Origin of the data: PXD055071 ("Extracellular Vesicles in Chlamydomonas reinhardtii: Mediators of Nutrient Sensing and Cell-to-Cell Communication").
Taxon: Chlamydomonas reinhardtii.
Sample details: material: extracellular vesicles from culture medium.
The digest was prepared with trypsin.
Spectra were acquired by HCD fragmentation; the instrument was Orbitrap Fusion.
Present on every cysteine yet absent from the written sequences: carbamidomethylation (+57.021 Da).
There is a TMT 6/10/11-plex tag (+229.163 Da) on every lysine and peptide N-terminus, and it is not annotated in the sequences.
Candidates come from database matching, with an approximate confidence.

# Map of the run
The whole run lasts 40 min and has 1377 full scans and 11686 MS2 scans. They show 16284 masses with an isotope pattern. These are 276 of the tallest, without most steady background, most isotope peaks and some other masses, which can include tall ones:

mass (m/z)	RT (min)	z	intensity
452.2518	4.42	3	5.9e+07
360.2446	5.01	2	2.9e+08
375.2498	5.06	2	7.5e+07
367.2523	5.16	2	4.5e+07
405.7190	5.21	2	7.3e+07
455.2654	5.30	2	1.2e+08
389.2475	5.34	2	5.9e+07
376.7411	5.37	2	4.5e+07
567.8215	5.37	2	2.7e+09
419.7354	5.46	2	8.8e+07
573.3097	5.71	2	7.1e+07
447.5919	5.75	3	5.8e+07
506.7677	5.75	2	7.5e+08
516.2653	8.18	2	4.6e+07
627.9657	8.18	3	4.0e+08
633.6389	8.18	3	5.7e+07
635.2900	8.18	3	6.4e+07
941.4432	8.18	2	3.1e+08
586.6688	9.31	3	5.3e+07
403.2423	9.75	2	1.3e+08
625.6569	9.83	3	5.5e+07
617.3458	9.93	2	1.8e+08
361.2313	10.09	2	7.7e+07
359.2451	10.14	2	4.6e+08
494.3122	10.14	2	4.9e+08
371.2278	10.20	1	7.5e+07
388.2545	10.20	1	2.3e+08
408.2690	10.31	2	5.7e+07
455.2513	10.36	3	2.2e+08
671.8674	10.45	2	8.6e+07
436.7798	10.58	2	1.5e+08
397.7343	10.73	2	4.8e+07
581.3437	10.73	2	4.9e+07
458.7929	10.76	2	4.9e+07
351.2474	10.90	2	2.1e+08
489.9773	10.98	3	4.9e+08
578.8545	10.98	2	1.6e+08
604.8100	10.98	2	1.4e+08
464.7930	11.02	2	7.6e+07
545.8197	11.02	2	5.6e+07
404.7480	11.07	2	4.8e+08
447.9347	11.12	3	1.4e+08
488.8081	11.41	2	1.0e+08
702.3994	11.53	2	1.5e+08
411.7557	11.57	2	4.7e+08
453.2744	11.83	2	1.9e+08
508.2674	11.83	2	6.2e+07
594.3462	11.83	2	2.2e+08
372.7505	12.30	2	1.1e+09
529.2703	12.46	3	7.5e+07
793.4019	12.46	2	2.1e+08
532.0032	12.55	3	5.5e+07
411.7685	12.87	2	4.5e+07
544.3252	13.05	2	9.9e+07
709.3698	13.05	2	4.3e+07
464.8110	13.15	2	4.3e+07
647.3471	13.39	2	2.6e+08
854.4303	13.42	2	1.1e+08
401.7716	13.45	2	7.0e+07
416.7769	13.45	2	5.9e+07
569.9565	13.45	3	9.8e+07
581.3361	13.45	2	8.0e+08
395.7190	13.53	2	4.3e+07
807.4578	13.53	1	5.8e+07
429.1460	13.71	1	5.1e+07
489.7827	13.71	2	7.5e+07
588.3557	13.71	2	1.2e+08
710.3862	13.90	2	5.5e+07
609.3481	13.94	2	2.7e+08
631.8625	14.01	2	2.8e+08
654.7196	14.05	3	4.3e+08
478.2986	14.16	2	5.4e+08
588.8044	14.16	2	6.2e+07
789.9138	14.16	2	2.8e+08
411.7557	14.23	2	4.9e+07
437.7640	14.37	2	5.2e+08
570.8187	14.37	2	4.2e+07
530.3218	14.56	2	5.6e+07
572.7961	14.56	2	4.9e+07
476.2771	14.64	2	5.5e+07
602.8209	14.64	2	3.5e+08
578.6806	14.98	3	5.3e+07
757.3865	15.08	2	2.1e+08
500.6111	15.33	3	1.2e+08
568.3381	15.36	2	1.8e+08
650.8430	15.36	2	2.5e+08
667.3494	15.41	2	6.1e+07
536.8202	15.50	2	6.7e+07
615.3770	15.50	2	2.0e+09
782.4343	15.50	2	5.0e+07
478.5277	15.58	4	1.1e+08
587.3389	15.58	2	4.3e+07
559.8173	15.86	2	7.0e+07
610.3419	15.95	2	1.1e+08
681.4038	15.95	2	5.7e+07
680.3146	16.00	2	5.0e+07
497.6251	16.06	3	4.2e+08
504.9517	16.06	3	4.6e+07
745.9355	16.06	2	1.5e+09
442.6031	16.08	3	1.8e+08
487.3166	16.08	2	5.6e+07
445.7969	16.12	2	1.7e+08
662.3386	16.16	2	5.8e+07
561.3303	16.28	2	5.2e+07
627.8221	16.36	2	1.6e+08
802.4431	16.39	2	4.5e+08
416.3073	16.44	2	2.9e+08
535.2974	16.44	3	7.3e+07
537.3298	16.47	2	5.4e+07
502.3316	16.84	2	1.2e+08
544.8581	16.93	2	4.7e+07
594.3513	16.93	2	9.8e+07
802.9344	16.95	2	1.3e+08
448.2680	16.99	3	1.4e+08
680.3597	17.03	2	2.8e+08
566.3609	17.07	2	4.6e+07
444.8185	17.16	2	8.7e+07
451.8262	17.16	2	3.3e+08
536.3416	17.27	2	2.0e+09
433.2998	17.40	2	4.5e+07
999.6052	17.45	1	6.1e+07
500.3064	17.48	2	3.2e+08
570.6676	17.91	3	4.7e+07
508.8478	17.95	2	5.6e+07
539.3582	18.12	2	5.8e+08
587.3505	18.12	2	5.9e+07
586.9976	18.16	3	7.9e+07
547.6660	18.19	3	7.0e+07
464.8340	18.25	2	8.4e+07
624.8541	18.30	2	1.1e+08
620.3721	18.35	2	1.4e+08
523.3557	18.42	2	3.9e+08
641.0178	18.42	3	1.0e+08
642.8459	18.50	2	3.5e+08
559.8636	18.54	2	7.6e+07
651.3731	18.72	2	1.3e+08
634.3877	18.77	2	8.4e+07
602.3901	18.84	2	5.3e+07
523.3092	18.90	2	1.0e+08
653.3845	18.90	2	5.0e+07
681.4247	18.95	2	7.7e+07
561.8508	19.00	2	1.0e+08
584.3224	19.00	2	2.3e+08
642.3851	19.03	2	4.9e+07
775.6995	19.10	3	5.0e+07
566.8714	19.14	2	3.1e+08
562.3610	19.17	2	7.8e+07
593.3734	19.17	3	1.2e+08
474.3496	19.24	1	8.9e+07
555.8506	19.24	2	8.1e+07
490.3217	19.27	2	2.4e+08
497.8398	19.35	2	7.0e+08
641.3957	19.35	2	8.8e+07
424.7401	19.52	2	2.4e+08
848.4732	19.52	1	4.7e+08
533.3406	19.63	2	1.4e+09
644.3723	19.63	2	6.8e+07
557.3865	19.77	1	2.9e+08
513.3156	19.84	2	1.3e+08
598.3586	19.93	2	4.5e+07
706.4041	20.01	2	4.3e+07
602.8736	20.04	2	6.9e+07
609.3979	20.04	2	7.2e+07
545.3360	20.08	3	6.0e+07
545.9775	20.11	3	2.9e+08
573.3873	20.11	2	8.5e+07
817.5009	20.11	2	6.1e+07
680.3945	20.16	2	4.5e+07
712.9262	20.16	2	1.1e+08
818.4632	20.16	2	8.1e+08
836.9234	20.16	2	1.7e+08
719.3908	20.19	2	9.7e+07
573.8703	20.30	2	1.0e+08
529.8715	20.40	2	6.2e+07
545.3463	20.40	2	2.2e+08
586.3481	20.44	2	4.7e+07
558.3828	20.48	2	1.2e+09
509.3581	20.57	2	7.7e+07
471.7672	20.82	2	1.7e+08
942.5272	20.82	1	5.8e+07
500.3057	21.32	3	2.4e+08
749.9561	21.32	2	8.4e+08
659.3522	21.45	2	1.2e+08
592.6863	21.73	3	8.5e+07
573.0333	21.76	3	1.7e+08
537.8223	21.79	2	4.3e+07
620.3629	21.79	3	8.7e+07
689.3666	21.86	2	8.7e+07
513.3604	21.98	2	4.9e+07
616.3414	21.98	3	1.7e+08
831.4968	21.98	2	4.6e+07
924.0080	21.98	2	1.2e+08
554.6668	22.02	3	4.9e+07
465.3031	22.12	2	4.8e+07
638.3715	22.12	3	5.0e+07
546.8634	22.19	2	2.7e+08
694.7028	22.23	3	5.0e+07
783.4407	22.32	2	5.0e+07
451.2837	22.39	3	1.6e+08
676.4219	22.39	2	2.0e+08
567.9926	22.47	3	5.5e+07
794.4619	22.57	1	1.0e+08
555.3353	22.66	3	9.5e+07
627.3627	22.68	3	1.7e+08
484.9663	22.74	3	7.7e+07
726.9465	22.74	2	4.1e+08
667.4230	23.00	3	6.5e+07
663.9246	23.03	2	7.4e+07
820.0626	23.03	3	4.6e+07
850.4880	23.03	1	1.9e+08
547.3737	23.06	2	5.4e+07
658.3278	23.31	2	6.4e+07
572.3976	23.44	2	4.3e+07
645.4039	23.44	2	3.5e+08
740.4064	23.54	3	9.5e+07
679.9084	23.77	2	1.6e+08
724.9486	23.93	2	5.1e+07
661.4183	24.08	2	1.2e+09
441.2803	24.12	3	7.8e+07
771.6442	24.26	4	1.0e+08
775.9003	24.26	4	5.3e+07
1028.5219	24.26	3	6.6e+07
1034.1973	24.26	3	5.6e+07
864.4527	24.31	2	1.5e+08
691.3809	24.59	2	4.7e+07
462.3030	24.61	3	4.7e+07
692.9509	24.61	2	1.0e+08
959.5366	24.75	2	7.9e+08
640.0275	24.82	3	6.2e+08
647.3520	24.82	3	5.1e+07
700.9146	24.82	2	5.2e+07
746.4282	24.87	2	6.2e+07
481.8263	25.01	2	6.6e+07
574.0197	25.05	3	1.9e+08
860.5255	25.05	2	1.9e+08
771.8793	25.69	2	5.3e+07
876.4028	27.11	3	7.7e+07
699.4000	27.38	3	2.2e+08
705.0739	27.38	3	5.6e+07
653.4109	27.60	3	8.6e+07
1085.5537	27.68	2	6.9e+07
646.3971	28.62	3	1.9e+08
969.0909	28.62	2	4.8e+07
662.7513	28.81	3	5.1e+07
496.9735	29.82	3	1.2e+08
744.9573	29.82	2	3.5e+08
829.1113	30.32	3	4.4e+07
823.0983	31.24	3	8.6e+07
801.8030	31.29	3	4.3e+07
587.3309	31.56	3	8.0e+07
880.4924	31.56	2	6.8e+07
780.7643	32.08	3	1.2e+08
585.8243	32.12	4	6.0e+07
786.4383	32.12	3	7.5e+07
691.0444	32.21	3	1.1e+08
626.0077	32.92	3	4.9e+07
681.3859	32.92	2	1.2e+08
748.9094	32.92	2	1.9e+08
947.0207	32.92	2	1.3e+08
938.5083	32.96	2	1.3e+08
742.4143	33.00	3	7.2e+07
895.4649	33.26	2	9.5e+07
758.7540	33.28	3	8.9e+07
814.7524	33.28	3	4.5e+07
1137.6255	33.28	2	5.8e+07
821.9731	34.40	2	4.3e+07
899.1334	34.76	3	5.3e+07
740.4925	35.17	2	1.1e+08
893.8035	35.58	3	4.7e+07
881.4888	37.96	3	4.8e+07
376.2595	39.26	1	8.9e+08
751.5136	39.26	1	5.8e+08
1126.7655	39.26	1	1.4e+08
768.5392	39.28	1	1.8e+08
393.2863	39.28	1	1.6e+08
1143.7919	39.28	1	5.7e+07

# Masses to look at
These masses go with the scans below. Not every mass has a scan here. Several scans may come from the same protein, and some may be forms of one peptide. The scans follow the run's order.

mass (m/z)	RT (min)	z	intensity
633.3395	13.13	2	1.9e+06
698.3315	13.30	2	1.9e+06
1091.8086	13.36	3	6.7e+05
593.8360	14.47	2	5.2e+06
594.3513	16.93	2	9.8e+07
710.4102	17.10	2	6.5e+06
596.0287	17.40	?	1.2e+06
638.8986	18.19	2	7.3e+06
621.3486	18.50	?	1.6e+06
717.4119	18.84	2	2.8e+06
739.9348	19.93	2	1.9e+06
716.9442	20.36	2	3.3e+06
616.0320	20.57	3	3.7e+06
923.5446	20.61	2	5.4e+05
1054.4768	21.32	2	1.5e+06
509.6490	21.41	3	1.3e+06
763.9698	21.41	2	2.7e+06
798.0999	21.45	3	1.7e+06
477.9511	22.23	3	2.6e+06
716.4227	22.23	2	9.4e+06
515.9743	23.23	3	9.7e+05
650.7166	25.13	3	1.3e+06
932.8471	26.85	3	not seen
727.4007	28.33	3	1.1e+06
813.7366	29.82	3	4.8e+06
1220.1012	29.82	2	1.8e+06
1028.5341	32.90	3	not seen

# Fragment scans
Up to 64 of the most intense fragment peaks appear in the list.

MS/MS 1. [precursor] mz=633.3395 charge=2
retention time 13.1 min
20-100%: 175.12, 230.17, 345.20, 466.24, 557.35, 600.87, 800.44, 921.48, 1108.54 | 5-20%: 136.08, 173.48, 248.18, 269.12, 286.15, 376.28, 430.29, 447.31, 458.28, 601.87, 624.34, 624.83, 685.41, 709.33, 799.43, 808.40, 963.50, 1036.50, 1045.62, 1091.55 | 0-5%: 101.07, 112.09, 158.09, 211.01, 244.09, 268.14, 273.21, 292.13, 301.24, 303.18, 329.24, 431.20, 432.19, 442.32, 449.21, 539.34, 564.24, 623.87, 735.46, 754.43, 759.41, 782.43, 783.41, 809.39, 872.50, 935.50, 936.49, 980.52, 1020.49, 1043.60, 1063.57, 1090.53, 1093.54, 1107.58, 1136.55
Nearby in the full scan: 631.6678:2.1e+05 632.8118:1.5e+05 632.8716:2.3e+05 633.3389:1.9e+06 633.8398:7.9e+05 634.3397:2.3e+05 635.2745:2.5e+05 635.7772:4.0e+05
Proposed peptide: DIVQDYQR (confidence 99%)
Source protein: Mitochondrial NADH:ubiquinone oxidoreductase 19 kDa subunit (CHLRE_02g100200v5, Q6QAY1)
Ions assigned: 101.07: Imm-Q, 112.09: Imm-R-NH3, 136.08: Imm-Y, 158.09: y_1-NH3, 175.12: y_1, 230.17: tag ion, 244.09: QD internal, 286.15: y_2-NH3, 292.13: YQ internal, 303.18: y_2, 345.20: b_1, 430.29: a_2, 449.21: y_3-NH3, 458.28: b_2, 466.24: y_3, 539.34: b_3-H2O, 557.35: b_3, 564.24: y_4-NH3, 624.34: parent-H2O(2+), 624.83: parent-NH3(2+), 685.41: b_4, 709.33: y_5, 782.43: b_5-H2O, 783.41: b_5-NH3, 800.44: b_5, 808.40: y_6, 921.48: y_7, 935.50: a_6, 963.50: b_6, 1063.57: a_7, 1091.55: b_7

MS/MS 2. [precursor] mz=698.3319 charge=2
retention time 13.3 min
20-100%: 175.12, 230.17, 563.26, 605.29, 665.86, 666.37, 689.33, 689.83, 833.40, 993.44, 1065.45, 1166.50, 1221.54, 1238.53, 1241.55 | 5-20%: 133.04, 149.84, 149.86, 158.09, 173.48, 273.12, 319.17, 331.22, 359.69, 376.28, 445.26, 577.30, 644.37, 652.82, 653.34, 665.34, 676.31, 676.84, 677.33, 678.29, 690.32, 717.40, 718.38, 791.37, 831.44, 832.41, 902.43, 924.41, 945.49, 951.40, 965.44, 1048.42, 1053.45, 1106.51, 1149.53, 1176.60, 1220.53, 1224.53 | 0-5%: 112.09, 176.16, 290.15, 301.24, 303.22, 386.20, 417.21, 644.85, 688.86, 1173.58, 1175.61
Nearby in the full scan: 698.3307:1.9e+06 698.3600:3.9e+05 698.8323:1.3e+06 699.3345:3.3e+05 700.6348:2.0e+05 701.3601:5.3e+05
Proposed peptide: TNCIDCLDR (confidence 99%)
Source protein: SAC domain-containing protein (CHLRE_09g388750v5, A0A2K3DDN4)
Ions assigned: 112.09: Imm-R-NH3, 133.04: Imm-C(cam), 158.09: y_1-NH3, 175.12: y_1, 230.17: tag ion, 273.12: y_2-NH3, 290.15: y_2, 303.22: a_1, 331.22: b_1, 386.20: y_3-NH3, 445.26: b_2, 563.26: y_4, 577.30: a_3, 605.29: b_3, 678.29: y_5, 718.38: b_4, 791.37: y_6, 833.40: b_5, 951.40: y_7, 965.44: a_6, 993.44: b_6, 1048.42: y_8-NH3, 1065.45: y_8, 1106.51: b_7, 1221.54: b_8

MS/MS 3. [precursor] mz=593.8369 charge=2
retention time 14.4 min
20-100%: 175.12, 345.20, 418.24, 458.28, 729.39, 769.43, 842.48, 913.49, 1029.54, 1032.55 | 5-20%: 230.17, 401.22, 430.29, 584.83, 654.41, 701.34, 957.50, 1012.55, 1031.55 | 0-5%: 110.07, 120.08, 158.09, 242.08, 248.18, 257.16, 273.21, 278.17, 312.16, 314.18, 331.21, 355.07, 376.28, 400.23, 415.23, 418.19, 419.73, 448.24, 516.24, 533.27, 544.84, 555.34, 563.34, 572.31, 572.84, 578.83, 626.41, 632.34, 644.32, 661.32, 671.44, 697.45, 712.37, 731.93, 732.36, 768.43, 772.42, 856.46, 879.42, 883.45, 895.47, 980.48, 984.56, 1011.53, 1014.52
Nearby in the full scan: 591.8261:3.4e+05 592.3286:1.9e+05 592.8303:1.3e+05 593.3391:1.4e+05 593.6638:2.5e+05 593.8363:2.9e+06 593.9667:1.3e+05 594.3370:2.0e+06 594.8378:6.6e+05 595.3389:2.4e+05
Proposed peptide: DLPVDSGVR (confidence 99%)
Source protein: VWFA domain-containing protein (CHLRE_13g589450v5, A0A2K3D0Z6)
Ions assigned: 158.09: y_1-NH3, 175.12: y_1, 230.17: tag ion, 257.16: y_2-NH3, 312.16: PVD internal, 314.18: y_3-NH3, 331.21: y_3, 345.20: b_1, 400.23: y_4-H2O, 401.22: y_4-NH3, 418.24: y_4, 430.29: a_2, 458.28: b_2, 516.24: y_5-NH3, 533.27: y_5, 584.83: parent-H2O(2+), 626.41: a_4, 632.34: y_6, 654.41: b_4, 712.37: y_7-NH3, 729.39: y_7, 769.43: b_5, 842.48: y_8, 856.46: b_6, 895.47: b_7-H2O, 913.49: b_7, 984.56: a_8, 1012.55: b_8

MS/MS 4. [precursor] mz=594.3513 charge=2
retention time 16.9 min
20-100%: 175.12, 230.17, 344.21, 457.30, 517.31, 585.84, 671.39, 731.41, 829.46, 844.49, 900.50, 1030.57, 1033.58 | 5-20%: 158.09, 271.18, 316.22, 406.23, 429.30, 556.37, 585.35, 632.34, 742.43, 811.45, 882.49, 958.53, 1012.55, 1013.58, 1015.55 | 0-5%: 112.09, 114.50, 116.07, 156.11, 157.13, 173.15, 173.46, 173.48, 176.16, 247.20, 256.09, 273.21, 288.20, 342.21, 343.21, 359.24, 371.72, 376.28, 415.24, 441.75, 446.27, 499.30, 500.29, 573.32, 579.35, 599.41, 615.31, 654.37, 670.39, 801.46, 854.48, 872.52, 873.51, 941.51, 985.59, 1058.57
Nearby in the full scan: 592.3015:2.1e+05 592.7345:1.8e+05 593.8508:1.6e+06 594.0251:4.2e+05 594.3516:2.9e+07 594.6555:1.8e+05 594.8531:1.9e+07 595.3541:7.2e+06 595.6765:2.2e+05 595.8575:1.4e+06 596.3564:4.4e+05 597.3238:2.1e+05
Proposed peptide: NIVDASALR (confidence 99%)
Source protein: 40S ribosomal protein S26 (CHLRE_16g682300v5, A0A2K3CV04)
Ions assigned: 112.09: Imm-R-NH3, 158.09: y_1-NH3, 175.12: y_1, 230.17: tag ion, 271.18: y_2-NH3, 288.20: y_2, 316.22: a_1, 342.21: y_3-NH3, 344.21: b_1, 359.24: y_3, 429.30: a_2, 446.27: y_4, 457.30: b_2, 499.30: y_5-H2O, 500.29: y_5-NH3, 517.31: y_5, 556.37: b_3, 585.35: parent-H2O(2+), 585.84: parent-NH3(2+), 615.31: y_6-NH3, 632.34: y_6, 654.37: b_4-NH3, 671.39: b_4, 731.41: y_7, 742.43: b_5, 801.46: a_6, 811.45: b_6-H2O, 829.46: b_6, 844.49: y_8, 882.49: b_7-H2O, 900.50: b_7, 985.59: a_8, 1013.58: b_8

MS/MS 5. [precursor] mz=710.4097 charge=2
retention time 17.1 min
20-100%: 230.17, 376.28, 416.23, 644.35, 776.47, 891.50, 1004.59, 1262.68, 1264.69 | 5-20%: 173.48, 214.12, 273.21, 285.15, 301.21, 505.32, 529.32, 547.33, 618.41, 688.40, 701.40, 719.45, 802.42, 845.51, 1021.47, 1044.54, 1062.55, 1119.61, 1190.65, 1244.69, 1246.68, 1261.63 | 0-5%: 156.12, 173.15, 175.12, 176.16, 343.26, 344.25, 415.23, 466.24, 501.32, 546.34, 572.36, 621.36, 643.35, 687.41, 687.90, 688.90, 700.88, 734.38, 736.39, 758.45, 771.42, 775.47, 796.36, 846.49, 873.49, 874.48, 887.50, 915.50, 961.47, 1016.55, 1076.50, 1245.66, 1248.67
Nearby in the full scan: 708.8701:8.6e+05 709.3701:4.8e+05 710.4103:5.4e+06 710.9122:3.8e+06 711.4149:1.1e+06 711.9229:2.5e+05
Proposed peptide: ADLN[Deamidated]GTLEK (confidence 99%)
Source protein: Intraflagellar transport protein 57 (IFT57, Q2XQY7)
Ions assigned: 230.17: tag ion, 273.21: a_1, 301.21: b_1, 376.28: y_1, 416.23: b_2, 501.32: a_3, 505.32: y_2, 529.32: b_3, 618.41: y_3, 644.35: b_4, 701.40: parent-H2O(2+), 719.45: y_4, 776.47: y_5, 802.42: b_6, 873.49: y_6-H2O, 874.48: y_6-NH3, 887.50: a_7, 891.50: y_6, 915.50: b_7, 1004.59: y_7, 1016.55: a_8, 1044.54: b_8, 1119.61: y_8

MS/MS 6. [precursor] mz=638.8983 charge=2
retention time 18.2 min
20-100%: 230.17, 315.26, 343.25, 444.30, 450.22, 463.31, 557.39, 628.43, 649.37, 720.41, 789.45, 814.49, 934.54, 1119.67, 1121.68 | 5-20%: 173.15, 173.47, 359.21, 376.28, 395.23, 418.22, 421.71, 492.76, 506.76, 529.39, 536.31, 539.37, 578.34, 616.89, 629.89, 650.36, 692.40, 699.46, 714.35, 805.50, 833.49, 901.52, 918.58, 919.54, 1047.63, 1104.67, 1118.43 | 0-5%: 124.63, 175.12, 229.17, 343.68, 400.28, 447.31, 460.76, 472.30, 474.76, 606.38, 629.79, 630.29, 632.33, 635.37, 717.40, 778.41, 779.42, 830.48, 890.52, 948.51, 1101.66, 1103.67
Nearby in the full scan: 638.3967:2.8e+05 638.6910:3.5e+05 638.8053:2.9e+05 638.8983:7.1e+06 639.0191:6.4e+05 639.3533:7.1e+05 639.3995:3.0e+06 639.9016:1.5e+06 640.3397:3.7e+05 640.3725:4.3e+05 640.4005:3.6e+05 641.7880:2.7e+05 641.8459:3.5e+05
Proposed peptide: ITIAADSK (confidence 99%)
Source protein: Intraflagellar transport protein 57 (IFT57, Q2XQY7)
Ions assigned: 230.17: tag ion, 315.26: a_1, 343.25: b_1, 376.28: y_1, 444.30: b_2, 463.31: y_2, 529.39: a_3, 539.37: b_3-H2O, 557.39: b_3, 578.34: y_3, 628.43: b_4, 629.89: parent-H2O(2+), 649.37: y_4, 699.46: b_5, 720.41: y_5, 814.49: b_6, 833.49: y_6, 901.52: b_7, 934.54: y_7
Looks chimeric with: EM[Oxidation]AHQGLLPGVCK/3 at m/z 638.68, with 635.37: y_3, 692.40: y_4, 714.35: b_4, 789.45: y_5

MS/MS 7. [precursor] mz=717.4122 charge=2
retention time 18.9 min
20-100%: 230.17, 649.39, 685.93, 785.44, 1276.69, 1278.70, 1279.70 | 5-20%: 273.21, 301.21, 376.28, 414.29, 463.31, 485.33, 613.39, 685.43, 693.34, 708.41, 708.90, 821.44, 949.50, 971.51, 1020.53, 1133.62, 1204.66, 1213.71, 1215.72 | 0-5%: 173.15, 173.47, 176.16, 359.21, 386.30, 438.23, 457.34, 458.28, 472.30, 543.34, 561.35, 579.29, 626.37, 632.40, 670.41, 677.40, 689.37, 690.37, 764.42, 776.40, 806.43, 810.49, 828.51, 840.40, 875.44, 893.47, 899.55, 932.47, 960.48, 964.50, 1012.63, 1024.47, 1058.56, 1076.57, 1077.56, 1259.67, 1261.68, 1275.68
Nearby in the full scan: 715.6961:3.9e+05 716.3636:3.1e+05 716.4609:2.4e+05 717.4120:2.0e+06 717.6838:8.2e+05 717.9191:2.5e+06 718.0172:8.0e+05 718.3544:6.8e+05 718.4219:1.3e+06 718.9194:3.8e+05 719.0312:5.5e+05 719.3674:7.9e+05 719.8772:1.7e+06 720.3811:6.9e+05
Proposed peptide: ALAQGDWSK (confidence 99%)
Source protein: Eukaryotic translation initiation factor 3 subunit C (CHLRE_04g217550v5, A0A2K3DTD5)
Ions assigned: 230.17: tag ion, 273.21: a_1, 301.21: b_1, 376.28: y_1, 386.30: a_2, 414.29: b_2, 457.34: a_3, 463.31: y_2, 485.33: b_3, 613.39: b_4, 649.39: y_3, 670.41: b_5, 708.41: parent-H2O(2+), 708.90: parent-NH3(2+), 764.42: y_4, 785.44: b_6, 821.44: y_5, 932.47: y_6-NH3, 949.50: y_6, 971.51: b_7, 1020.53: y_7, 1058.56: b_8, 1133.62: y_8
Looks chimeric with: ELAM[Oxidation]IAGQK/2 at m/z 717.92, with 472.30: b_2, 543.34: b_3, 561.35: y_3, 632.40: y_4, 690.37: b_4

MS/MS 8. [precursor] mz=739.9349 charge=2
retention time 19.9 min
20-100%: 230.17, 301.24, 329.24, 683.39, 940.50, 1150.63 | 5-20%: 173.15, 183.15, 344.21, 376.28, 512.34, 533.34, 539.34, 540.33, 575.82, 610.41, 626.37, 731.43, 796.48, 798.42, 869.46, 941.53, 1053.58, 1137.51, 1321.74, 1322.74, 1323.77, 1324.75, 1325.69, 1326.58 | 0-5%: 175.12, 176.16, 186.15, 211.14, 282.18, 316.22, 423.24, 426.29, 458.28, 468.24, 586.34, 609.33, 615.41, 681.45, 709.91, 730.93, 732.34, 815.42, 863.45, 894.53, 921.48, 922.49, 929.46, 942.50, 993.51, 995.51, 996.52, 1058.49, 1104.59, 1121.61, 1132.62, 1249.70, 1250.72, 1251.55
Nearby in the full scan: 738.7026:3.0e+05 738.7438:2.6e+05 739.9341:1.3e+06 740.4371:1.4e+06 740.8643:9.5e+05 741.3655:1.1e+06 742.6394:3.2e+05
Proposed peptide: VPIAADGSYK (confidence 99%)
Source protein: Intradiol ring-cleavage dioxygenases domain-containing protein (CHLRE_15g640600v5, A0A2K3CWM9)
Ions assigned: 183.15: PI-CO internal, 211.14: PI internal, 230.17: tag ion, 282.18: PIA internal, 301.24: a_1, 329.24: b_1, 376.28: y_1, 426.29: b_2, 468.24: PIAAD internal, 539.34: y_2, 575.82: y_9(2+), 610.41: b_4, 626.37: y_3, 681.45: b_5, 683.39: y_4, 730.93: parent-H2O(2+), 731.43: parent-H2O(2+)+i, 796.48: b_6, 798.42: y_5, 869.46: y_6, 922.49: y_7-H2O, 940.50: y_7, 1053.58: y_8, 1132.62: y_9-H2O, 1150.63: y_9

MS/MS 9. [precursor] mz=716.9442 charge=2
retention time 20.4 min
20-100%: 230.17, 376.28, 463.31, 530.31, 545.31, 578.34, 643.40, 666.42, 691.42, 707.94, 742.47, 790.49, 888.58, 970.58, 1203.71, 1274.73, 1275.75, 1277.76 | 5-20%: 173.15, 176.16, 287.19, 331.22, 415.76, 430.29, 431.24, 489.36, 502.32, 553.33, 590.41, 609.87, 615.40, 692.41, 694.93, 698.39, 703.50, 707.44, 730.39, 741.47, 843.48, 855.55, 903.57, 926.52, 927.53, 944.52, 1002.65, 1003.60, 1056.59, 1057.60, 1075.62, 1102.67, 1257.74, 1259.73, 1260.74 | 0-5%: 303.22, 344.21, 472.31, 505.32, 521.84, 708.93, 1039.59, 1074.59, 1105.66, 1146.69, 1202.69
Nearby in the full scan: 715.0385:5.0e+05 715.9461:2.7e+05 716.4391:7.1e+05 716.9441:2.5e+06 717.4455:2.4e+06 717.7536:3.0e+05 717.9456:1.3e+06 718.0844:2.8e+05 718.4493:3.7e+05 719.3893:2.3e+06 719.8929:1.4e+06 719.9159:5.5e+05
Proposed peptide: GGSVIVIDSK (confidence 99%)
Source protein: Thioredoxin H-type (TRXH, P80028)
Ions assigned: 230.17: tag ion, 287.19: b_1, 344.21: b_2, 376.28: y_1, 431.24: b_3, 463.31: y_2, 502.32: a_4, 530.31: b_4, 578.34: y_3, 615.40: a_5, 643.40: b_5, 691.42: y_4, 707.94: parent-H2O(2+), 742.47: b_6, 790.49: y_5, 855.55: b_7, 903.57: y_6, 970.58: b_8, 1002.65: y_7, 1057.60: b_9, 1146.69: y_9
Looks chimeric with: TVDGQLTLK/2 at m/z 716.94, with 489.36: y_2, 545.31: b_3, 590.41: y_3, 730.39: b_5, 843.48: b_6, 888.58: y_6, 944.52: b_7, 1003.60: y_7, 1102.67: y_8

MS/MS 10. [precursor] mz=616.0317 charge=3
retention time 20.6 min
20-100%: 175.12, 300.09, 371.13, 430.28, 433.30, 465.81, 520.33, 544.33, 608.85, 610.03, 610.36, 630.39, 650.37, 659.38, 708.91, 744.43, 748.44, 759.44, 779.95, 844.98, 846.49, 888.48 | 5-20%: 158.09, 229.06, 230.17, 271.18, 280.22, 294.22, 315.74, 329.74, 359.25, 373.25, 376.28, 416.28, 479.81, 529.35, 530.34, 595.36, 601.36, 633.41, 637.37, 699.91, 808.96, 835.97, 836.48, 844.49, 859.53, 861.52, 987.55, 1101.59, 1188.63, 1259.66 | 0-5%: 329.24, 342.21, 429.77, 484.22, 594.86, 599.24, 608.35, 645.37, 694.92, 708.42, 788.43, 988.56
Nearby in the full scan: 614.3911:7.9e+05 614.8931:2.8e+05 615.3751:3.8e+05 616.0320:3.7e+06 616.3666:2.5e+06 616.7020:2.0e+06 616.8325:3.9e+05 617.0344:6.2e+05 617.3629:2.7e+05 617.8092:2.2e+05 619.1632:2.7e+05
Proposed peptide: KASNVEETVAALR (confidence 99%)
Source protein: Ketoreductase domain-containing protein (CHLRE_03g191850v5, A8IWD2)
Ions assigned: 158.09: y_1-NH3, 175.12: y_1, 230.17: tag ion, 271.18: y_2-NH3, 294.22: b_1(2+), 329.74: b_2(2+), 342.21: y_3-NH3, 373.25: b_3(2+), 430.28: y_4, 479.81: b_5(2+), 529.35: y_5, 544.33: b_6(2+), 608.85: b_7(2+), 610.03: parent-H2O(3+), 610.36: parent-NH3(3+), 630.39: y_6, 650.37: b_8-H2O(2+), 659.38: b_8(2+), 699.91: b_9-H2O(2+), 708.91: b_9(2+), 744.43: b_10(2+), 759.44: y_7, 779.95: b_11(2+), 888.48: y_8, 987.55: y_9, 1101.59: y_10, 1188.63: y_11, 1259.66: y_12

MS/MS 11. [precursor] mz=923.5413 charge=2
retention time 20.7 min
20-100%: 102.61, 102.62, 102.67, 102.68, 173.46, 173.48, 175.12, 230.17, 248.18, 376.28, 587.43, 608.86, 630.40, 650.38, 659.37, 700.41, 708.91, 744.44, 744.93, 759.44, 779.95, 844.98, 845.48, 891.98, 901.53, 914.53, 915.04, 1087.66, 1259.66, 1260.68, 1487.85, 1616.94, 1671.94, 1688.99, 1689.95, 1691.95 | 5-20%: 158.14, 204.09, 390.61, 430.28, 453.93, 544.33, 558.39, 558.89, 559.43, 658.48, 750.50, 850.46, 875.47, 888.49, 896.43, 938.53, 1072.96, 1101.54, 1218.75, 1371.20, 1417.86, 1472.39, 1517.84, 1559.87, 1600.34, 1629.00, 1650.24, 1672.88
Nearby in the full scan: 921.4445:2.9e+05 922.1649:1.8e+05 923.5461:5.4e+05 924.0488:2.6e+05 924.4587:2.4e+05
Same neutral mass as scan 10, in a different charge state and at about the same time. The peaks in common include that scan's b_10(2+), b_11(2+), y_1, y_4, y_6, y_7, y_8 and y_12.
Proposed peptide: KASNVEETVAALR (confidence 99%)
Source protein: Ketoreductase domain-containing protein (CHLRE_03g191850v5, A8IWD2)
Ions assigned: 175.12: y_1, 230.17: tag ion, 430.28: y_4, 544.33: b_6(2+), 559.43: a_1, 587.43: b_1, 608.86: b_7(2+), 630.40: y_6, 650.38: b_8-H2O(2+), 658.48: b_2, 659.37: b_8(2+), 708.91: b_9(2+), 744.44: b_10(2+), 759.44: y_7, 779.95: b_11(2+), 888.49: y_8, 914.53: parent-H2O(2+), 915.04: parent-NH3(2+), 1087.66: b_6, 1259.66: y_12, 1487.85: b_10, 1671.94: b_12

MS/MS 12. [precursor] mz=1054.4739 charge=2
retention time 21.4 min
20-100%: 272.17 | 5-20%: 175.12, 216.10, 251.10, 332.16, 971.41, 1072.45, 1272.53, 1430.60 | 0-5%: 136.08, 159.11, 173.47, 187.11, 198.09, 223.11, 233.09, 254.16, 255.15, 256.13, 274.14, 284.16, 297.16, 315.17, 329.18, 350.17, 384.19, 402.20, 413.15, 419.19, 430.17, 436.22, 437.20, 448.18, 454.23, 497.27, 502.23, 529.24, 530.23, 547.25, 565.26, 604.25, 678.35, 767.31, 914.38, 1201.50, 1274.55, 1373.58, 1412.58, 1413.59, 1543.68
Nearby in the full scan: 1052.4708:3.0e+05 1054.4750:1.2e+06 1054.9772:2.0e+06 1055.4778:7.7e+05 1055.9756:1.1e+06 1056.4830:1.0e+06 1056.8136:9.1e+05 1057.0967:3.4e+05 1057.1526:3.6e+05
Proposed peptide: not identified

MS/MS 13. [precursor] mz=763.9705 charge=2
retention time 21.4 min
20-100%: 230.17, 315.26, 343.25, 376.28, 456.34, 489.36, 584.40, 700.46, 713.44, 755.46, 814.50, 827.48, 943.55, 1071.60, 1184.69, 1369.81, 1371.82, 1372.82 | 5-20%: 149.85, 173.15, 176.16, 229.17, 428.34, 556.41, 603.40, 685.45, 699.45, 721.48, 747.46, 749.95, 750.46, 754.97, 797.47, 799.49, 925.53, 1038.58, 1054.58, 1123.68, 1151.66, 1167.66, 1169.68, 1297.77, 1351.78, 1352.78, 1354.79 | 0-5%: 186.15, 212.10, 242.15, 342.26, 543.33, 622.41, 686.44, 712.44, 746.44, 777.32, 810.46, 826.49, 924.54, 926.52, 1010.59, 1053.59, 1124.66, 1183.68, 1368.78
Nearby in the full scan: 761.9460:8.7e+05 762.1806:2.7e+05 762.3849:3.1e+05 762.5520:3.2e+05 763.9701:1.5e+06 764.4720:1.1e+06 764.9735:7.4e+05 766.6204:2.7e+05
Proposed peptide: ILQENPNLK (confidence 99%)
Source protein: Eukaryotic translation initiation factor 3 subunit C (CHLRE_04g217550v5, A0A2K3DTD5)
Ions assigned: 212.10: NP internal, 230.17: tag ion, 242.15: LQ internal, 315.26: a_1, 343.25: b_1, 376.28: y_1, 428.34: a_2, 456.34: b_2, 489.36: y_2, 556.41: a_3, 584.40: b_3, 603.40: y_3, 685.45: a_4, 700.46: y_4, 713.44: b_4, 754.97: parent-H2O(2+), 755.46: parent-NH3(2+), 797.47: y_5-NH3, 799.49: a_5, 810.46: b_5-NH3, 814.50: y_5, 827.48: b_5, 924.54: b_6, 925.53: y_6-H2O, 926.52: y_6-NH3, 943.55: y_6, 1010.59: a_7, 1038.58: b_7, 1053.59: y_7-H2O, 1054.58: y_7-NH3, 1071.60: y_7, 1151.66: b_8, 1167.66: y_8-NH3, 1184.69: y_8

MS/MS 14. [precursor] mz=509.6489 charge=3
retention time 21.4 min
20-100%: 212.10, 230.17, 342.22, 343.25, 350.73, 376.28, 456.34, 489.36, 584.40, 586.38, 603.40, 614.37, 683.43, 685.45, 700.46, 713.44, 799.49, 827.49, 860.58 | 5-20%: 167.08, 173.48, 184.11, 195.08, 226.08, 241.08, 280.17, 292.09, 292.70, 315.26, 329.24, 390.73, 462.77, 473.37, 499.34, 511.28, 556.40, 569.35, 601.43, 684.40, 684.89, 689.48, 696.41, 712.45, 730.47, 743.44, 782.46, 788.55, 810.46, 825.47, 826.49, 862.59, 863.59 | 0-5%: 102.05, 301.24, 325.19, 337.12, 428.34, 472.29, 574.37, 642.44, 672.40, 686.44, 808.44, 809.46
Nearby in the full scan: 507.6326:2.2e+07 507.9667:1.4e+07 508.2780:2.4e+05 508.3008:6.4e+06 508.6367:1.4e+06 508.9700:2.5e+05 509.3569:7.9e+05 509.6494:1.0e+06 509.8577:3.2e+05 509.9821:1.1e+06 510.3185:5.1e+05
The same neutral mass as scan 13, in a different charge state and at about the same time. Shared peaks include that scan's b_2, b_3, b_4, b_5, y_1, y_2, y_3 and y_4.
Proposed peptide: ILQENPNLK (confidence 99%)
Source protein: Eukaryotic translation initiation factor 3 subunit C (CHLRE_04g217550v5, A0A2K3DTD5)
Ions assigned: 102.05: Imm-E, 184.11: NP-CO internal, 212.10: NP internal, 230.17: tag ion, 315.26: a_1, 325.19: PNL internal, 342.22: y_4-NH3(2+), 343.25: b_1, 350.73: y_4(2+), 376.28: y_1, 428.34: a_2, 456.34: b_2, 489.36: y_2, 556.40: a_3, 584.40: b_3, 586.38: y_3-NH3, 603.40: y_3, 683.43: y_4-NH3, 685.45: a_4, 696.41: b_4-NH3, 700.46: y_4, 713.44: b_4, 799.49: a_5, 810.46: b_5-NH3, 827.49: b_5

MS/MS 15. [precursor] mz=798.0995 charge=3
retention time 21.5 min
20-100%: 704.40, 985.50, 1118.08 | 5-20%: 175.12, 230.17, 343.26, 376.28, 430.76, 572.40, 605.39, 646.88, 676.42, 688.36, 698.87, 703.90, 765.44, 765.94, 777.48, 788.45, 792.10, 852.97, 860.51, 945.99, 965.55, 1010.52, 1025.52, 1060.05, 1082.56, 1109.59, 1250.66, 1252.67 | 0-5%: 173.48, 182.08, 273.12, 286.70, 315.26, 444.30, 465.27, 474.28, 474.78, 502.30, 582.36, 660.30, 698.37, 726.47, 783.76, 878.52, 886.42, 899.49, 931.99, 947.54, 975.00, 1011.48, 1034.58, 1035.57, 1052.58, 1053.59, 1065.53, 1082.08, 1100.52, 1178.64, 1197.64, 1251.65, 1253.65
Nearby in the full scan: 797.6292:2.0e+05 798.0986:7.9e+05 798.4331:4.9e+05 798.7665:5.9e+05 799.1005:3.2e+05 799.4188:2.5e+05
Proposed peptide: LTSQKFEDPAEGEEVVR (confidence 99%)
Source protein: H(+)-transporting two-sector ATPase (CHLRE_10g461050v5, A8I164)
Ions assigned: 175.12: y_1, 230.17: tag ion, 315.26: a_1, 343.26: b_1, 444.30: b_2, 502.30: y_4, 582.36: b_6(2+), 646.88: b_7(2+), 688.36: y_6, 704.40: b_8(2+), 788.45: b_10(2+), 792.10: parent-H2O(3+), 852.97: b_11(2+), 945.99: b_13(2+), 975.00: y_15(2+), 985.50: y_9, 1010.52: b_14(2+), 1025.52: y_16(2+), 1060.05: b_15(2+), 1100.52: y_10, 1109.59: b_16(2+)

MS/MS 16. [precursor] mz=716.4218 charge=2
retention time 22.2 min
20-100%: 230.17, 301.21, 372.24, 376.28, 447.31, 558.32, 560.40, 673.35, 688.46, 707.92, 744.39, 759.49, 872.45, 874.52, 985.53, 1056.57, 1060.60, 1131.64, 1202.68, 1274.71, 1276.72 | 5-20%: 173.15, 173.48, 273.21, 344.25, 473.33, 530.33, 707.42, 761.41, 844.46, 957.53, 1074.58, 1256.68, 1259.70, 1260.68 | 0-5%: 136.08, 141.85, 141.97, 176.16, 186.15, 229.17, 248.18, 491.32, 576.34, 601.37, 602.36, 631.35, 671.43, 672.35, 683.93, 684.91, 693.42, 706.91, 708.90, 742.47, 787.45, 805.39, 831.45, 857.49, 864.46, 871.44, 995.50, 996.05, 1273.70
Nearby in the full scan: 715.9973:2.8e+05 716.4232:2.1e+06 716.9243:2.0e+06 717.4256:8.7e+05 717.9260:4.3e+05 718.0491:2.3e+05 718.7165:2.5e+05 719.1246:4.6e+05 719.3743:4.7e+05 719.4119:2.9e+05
Proposed peptide: AAWDAQLAK (confidence 99%)
Source protein: Thioredoxin H-type (TRXH, P80028)
Ions assigned: 230.17: tag ion, 273.21: a_1, 301.21: b_1, 344.25: a_2, 372.24: b_2, 376.28: y_1, 447.31: y_2, 530.33: a_3, 558.32: b_3, 560.40: y_3, 671.43: y_4-NH3, 673.35: b_4, 688.46: y_4, 707.42: parent-H2O(2+), 707.92: parent-NH3(2+), 742.47: y_5-NH3, 744.39: b_5, 759.49: y_5, 844.46: a_6, 857.49: y_6-NH3, 872.45: b_6, 874.52: y_6, 985.53: b_7, 1056.57: b_8, 1060.60: y_7, 1131.64: y_8

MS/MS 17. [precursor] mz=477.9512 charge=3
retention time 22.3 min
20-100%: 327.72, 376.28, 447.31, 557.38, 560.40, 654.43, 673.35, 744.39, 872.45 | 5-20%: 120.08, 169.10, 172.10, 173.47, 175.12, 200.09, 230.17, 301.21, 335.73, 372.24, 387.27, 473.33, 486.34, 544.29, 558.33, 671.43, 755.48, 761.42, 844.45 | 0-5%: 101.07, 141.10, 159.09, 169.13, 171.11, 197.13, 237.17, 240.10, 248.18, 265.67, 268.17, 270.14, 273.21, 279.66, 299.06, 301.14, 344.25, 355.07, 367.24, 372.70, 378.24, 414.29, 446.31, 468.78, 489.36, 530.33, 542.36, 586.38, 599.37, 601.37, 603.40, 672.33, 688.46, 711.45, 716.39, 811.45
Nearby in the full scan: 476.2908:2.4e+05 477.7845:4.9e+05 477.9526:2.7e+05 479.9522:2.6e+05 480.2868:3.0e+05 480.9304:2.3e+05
The same neutral mass as scan 16, in a different charge state and at about the same time. Recurring here: scan 16's b_3, b_4, b_5, b_6, y_1, y_2, y_3 and y_4.
Proposed peptide: AAWDAQLAK (confidence 99%)
Source protein: Thioredoxin H-type (TRXH, P80028)
Ions assigned: 101.07: Imm-Q, 159.09: Imm-W, 230.17: tag ion, 273.21: a_1, 301.21: b_1, 344.25: a_2, 372.24: b_2, 376.28: y_1, 447.31: y_2, 530.33: a_3, 558.33: b_3, 560.40: y_3, 671.43: y_4-NH3, 673.35: b_4, 688.46: y_4, 716.39: a_5, 744.39: b_5, 872.45: b_6

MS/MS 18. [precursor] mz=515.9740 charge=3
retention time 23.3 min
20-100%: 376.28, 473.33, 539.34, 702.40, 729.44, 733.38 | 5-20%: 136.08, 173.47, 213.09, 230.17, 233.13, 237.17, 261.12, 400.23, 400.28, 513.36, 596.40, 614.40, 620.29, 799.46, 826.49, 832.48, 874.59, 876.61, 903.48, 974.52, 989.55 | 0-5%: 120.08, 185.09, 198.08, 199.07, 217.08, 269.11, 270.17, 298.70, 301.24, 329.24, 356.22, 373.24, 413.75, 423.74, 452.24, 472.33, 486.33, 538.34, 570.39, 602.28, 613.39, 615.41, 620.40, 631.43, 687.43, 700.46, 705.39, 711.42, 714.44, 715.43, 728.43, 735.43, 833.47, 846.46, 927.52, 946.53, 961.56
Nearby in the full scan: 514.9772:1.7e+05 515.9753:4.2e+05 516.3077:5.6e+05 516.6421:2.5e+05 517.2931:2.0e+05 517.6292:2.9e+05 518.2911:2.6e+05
Proposed peptide: CETIIGAVPK (confidence 99%)
Source protein: Thioredoxin M-type, chloroplastic (TRXM, P23400)
Ions assigned: 230.17: tag ion, 237.17: y_2(2+), 376.28: y_1, 473.33: y_2, 602.28: b_3-H2O, 620.29: b_3, 700.46: y_5, 705.39: a_4, 733.38: b_4, 846.46: b_5, 903.48: b_6, 946.53: a_7, 974.52: b_7

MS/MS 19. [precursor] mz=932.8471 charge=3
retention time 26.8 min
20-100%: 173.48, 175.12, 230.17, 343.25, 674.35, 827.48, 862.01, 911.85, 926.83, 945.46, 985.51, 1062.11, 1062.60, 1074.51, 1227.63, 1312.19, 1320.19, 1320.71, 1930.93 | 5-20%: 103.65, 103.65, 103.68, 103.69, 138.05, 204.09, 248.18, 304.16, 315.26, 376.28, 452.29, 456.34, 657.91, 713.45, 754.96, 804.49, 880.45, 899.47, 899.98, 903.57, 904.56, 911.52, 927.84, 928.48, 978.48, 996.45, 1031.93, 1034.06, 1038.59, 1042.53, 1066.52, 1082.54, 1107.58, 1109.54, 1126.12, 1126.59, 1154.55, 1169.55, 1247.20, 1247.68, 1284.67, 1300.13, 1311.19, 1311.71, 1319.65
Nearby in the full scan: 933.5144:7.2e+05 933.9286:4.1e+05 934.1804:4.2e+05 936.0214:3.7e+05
Relative to scan 13, the neutral mass is about 1269.59 Da heavier. Recurring here: scan 13's b_1, b_2, b_4, b_5 and b_7.
Proposed peptide: ILQENPNLKVDEGVDQLEER (confidence 99%)
Source protein: Eukaryotic translation initiation factor 3 subunit C (CHLRE_04g217550v5, A0A2K3DTD5)
Ions assigned: 175.12: y_1, 230.17: tag ion, 304.16: y_2, 315.26: a_1, 343.25: b_1, 456.34: b_2, 674.35: y_5, 713.45: b_4, 754.96: b_9(2+), 804.49: b_10(2+), 827.48: b_5, 862.01: b_11(2+), 926.83: parent-H2O(3+), 928.48: y_14-NH3(2+), 945.46: y_8, 985.51: y_15(2+), 1038.59: b_7, 1042.53: y_16(2+), 1074.51: y_9, 1126.12: b_16(2+), 1227.63: y_19(2+), 1247.20: b_18(2+), 1311.71: b_19(2+)

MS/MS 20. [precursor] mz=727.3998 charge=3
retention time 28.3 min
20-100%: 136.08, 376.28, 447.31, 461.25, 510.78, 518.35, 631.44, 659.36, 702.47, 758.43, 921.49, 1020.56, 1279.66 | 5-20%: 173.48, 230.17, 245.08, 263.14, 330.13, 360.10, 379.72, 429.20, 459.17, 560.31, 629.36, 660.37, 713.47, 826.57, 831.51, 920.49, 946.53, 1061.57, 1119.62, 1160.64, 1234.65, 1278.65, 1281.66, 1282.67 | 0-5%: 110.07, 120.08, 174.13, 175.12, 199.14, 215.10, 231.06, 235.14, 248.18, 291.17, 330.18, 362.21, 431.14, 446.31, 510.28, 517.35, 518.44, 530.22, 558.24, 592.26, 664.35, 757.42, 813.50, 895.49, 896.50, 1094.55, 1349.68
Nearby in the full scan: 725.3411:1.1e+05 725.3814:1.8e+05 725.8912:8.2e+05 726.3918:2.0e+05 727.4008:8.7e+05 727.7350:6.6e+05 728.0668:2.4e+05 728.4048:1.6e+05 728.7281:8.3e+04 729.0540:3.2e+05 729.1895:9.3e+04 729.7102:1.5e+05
Proposed peptide: SDGAVVYVVDDEAIAAK (confidence 99%)
Source protein: VWFA domain-containing protein (CHLRE_13g589450v5, A0A2K3D0Z6)
Ions assigned: 136.08: Imm-Y, 199.14: VV internal, 215.10: VD internal, 230.17: tag ion, 231.06: DD internal, 235.14: VY-CO internal, 245.08: DE internal, 263.14: VY internal, 330.13: VDD internal, 360.10: DDE internal, 362.21: VVY internal, 376.28: y_1, 429.20: VVDD internal, 431.14: DDEA internal, 447.31: y_2, 459.17: VDDE internal, 518.35: y_3, 631.44: y_4, 659.36: b_5, 702.47: y_5, 758.43: b_6, 813.50: y_6-H2O, 831.51: y_6, 921.49: b_7, 1020.56: b_8, 1061.57: y_8, 1119.62: b_9, 1160.64: y_9, 1234.65: b_10, 1349.68: b_11

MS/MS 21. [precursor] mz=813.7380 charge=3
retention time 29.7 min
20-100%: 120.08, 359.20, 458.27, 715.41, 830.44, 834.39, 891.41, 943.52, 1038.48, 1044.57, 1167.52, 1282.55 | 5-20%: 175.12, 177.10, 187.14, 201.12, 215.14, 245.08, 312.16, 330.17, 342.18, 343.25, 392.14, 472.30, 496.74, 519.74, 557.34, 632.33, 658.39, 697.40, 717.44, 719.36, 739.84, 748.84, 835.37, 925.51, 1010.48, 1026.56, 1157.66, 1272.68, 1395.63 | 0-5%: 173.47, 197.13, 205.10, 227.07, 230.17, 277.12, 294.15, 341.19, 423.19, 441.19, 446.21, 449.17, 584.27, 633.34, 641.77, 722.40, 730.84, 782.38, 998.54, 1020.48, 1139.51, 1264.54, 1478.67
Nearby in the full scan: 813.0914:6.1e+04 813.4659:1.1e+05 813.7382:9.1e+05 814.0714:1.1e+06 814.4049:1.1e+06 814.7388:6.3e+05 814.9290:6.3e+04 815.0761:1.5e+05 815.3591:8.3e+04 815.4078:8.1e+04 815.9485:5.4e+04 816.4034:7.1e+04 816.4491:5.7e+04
Proposed peptide: LECSDGFEDITIDGTVVPSR (confidence 99%)
Source protein: Pherophorin domain-containing protein (CHLRE_03g1611501v5, A0A2K3DWF0)
Ions assigned: 120.08: Imm-F, 175.12: y_1, 177.10: GF-CO internal, 187.14: IT-CO internal, 197.13: VP internal, 201.12: TV internal, 205.10: GF internal, 215.14: IT internal, 227.07: ED-H2O internal, 230.17: tag ion, 245.08: ED internal, 277.12: FE internal, 312.16: DIT-H2O internal, 330.17: DIT internal, 341.19: y_3-H2O, 342.18: y_3-NH3, 343.25: b_1, 359.20: y_3, 392.14: FED internal, 449.17: DGFE internal, 458.27: y_4, 472.30: b_2, 557.34: y_5, 632.33: b_3, 658.39: y_6, 697.40: y_7-H2O, 715.41: y_7, 719.36: b_4, 830.44: y_8, 834.39: b_5, 891.41: b_6, 925.51: y_9-H2O, 943.52: y_9, 1010.48: a_7, 1020.48: b_7-H2O, 1026.56: y_10-H2O, 1038.48: b_7, 1044.57: y_10, 1157.66: y_11, 1167.52: b_8, 1264.54: b_9-H2O, 1272.68: y_12, 1282.55: b_9, 1395.63: b_10, 1478.67: b_11-H2O

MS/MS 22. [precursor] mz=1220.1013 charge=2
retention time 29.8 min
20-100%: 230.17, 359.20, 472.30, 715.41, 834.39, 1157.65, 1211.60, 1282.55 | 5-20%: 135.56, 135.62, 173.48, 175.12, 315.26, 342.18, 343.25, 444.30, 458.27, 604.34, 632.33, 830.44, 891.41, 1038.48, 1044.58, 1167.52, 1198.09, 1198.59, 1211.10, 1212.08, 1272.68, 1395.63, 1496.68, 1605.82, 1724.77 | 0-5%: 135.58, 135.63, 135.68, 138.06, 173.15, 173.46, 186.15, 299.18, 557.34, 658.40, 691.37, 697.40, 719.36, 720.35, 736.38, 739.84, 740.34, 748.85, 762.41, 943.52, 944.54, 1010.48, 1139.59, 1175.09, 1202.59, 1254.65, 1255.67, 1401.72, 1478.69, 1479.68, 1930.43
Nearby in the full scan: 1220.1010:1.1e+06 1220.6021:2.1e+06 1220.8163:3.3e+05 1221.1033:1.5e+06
The same neutral mass as scan 21, in a different charge state and at about the same time. Shared peaks include scan 21's y_4, y_5, y_7, y_8, y_9, y_10, y_11 and y_12.
Proposed peptide: LECSDGFEDITIDGTVVPSR (confidence 99%)
Source protein: Pherophorin domain-containing protein (CHLRE_03g1611501v5, A0A2K3DWF0)
Ions assigned: 175.12: y_1, 230.17: tag ion, 315.26: a_1, 342.18: y_3-NH3, 343.25: b_1, 359.20: y_3, 444.30: a_2, 458.27: y_4, 472.30: b_2, 557.34: y_5, 604.34: a_3, 632.33: b_3, 691.37: a_4, 697.40: y_7-H2O, 715.41: y_7, 719.36: b_4, 830.44: y_8, 834.39: b_5, 891.41: b_6, 943.52: y_9, 1010.48: a_7, 1038.48: b_7, 1044.58: y_10, 1157.65: y_11, 1167.52: b_8, 1211.10: parent-H2O(2+), 1211.60: parent-NH3(2+), 1255.67: y_12-NH3, 1272.68: y_12, 1282.55: b_9, 1395.63: b_10, 1401.72: y_13, 1496.68: b_11, 1605.82: y_15

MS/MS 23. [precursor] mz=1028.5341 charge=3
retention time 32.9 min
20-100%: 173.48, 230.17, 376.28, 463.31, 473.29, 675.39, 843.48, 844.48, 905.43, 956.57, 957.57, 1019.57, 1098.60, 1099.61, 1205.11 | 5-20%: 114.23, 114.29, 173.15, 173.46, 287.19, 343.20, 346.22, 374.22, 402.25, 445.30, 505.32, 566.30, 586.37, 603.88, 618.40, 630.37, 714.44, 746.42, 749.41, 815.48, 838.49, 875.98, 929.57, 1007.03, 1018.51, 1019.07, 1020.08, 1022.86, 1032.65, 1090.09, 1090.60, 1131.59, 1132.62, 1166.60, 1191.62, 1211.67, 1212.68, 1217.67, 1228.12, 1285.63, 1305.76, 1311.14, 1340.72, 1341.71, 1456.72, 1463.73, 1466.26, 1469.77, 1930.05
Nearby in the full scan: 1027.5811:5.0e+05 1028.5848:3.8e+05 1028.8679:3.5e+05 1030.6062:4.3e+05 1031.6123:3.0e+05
Proposed peptide: TAIDCDLLSDCVWCIKPDSK (confidence 99%)
Source protein: Uncharacterized protein (CHLRE_02g087250v5, A8I8R3)
Ions assigned: 230.17: tag ion, 376.28: y_1, 402.25: b_2, 445.30: y_2-H2O, 463.31: y_2, 630.37: b_4, 675.39: y_4, 746.42: y_8(2+), 875.98: y_10(2+), 905.43: b_6, 1018.51: b_7, 1022.86: parent-NH3(3+), 1032.65: y_5, 1090.09: y_14(2+), 1131.59: b_8, 1205.11: b_16(2+), 1305.76: y_7, 1311.14: b_18(2+)
Looks chimeric with: GSVLQEIPYGYLEK/2 at m/z 1027.59, with 374.22: b_2, 473.29: b_3, 505.32: y_2, 586.37: b_4, 618.40: y_3, 714.44: b_5, 838.49: y_5, 843.48: b_6, 1098.60: y_7, 1340.72: y_9

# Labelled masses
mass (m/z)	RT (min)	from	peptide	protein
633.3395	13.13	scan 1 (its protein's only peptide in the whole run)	DIVQDYQR	Mitochondrial NADH:ubiquinone oxidoreductase 19 kDa subunit (Q6QAY1) (rests on one peptide)
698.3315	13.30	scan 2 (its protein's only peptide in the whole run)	TNCIDCLDR	SAC domain-containing protein (A0A2K3DDN4) (rests on one peptide)
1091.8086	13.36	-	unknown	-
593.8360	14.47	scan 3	DLPVDSGVR	VWFA domain-containing protein (A0A2K3D0Z6)
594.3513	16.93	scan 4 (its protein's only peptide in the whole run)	NIVDASALR	40S ribosomal protein S26 (A0A2K3CV04) (rests on one peptide)
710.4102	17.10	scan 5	ADLN[Deamidated]GTLEK	IFT57
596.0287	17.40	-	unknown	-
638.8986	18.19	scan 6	ITIAADSK	IFT57
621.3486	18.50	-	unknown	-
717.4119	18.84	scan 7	ALAQGDWSK	Eukaryotic translation initiation factor 3 subunit C (A0A2K3DTD5)
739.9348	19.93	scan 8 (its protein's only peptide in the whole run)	VPIAADGSYK	Intradiol ring-cleavage dioxygenases domain-containing protein (A0A2K3CWM9) (rests on one peptide)
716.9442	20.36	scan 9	GGSVIVIDSK	TRXH
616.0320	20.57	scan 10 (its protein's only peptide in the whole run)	KASNVEETVAALR	Ketoreductase domain-containing protein (A8IWD2) (rests on one peptide)
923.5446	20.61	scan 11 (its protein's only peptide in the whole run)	KASNVEETVAALR	Ketoreductase domain-containing protein (A8IWD2) (rests on one peptide)
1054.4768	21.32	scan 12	unknown	-
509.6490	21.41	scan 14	ILQENPNLK	Eukaryotic translation initiation factor 3 subunit C (A0A2K3DTD5)
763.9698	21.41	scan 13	ILQENPNLK	Eukaryotic translation initiation factor 3 subunit C (A0A2K3DTD5)
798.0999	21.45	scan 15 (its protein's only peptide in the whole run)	LTSQKFEDPAEGEEVVR	H(+)-transporting two-sector ATPase (A8I164) (rests on one peptide)
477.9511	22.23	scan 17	AAWDAQLAK	TRXH
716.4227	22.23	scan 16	AAWDAQLAK	TRXH
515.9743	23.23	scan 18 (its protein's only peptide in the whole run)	CETIIGAVPK	TRXM (rests on one peptide)
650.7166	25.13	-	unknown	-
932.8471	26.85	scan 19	ILQENPNLKVDEGVDQLEER	Eukaryotic translation initiation factor 3 subunit C (A0A2K3DTD5)
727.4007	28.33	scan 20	SDGAVVYVVDDEAIAAK	VWFA domain-containing protein (A0A2K3D0Z6)
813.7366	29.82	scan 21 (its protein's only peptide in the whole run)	LECSDGFEDITIDGTVVPSR	Pherophorin domain-containing protein (A0A2K3DWF0) (rests on one peptide)
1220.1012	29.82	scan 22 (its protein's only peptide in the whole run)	LECSDGFEDITIDGTVVPSR	Pherophorin domain-containing protein (A0A2K3DWF0) (rests on one peptide)
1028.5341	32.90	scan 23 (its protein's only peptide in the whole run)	TAIDCDLLSDCVWCIKPDSK	Uncharacterized protein (A8I8R3) (rests on one peptide)

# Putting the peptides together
- Scans 3 and 20: 2 peptides of VWFA domain-containing protein (CHLRE_13g589450v5, A0A2K3D0Z6). These scans cover residues 344-352 and 474-490 of its 1042 residues.
- Scans 5 and 6: 2 peptides of Intraflagellar transport protein 57 (IFT57, Q2XQY7). These scans cover residues 297-304 and 336-344 of its 469 residues.
- Scans 7, 13, 14 and 19: 3 peptides of Eukaryotic translation initiation factor 3 subunit C (CHLRE_04g217550v5, A0A2K3DTD5). These scans cover residues 326-345 and 692-700 of its 1198 residues.
- Scans 9, 16 and 17: 2 peptides of Thioredoxin H-type (TRXH, P80028). These scans cover residues 2-20 of its 113 residues.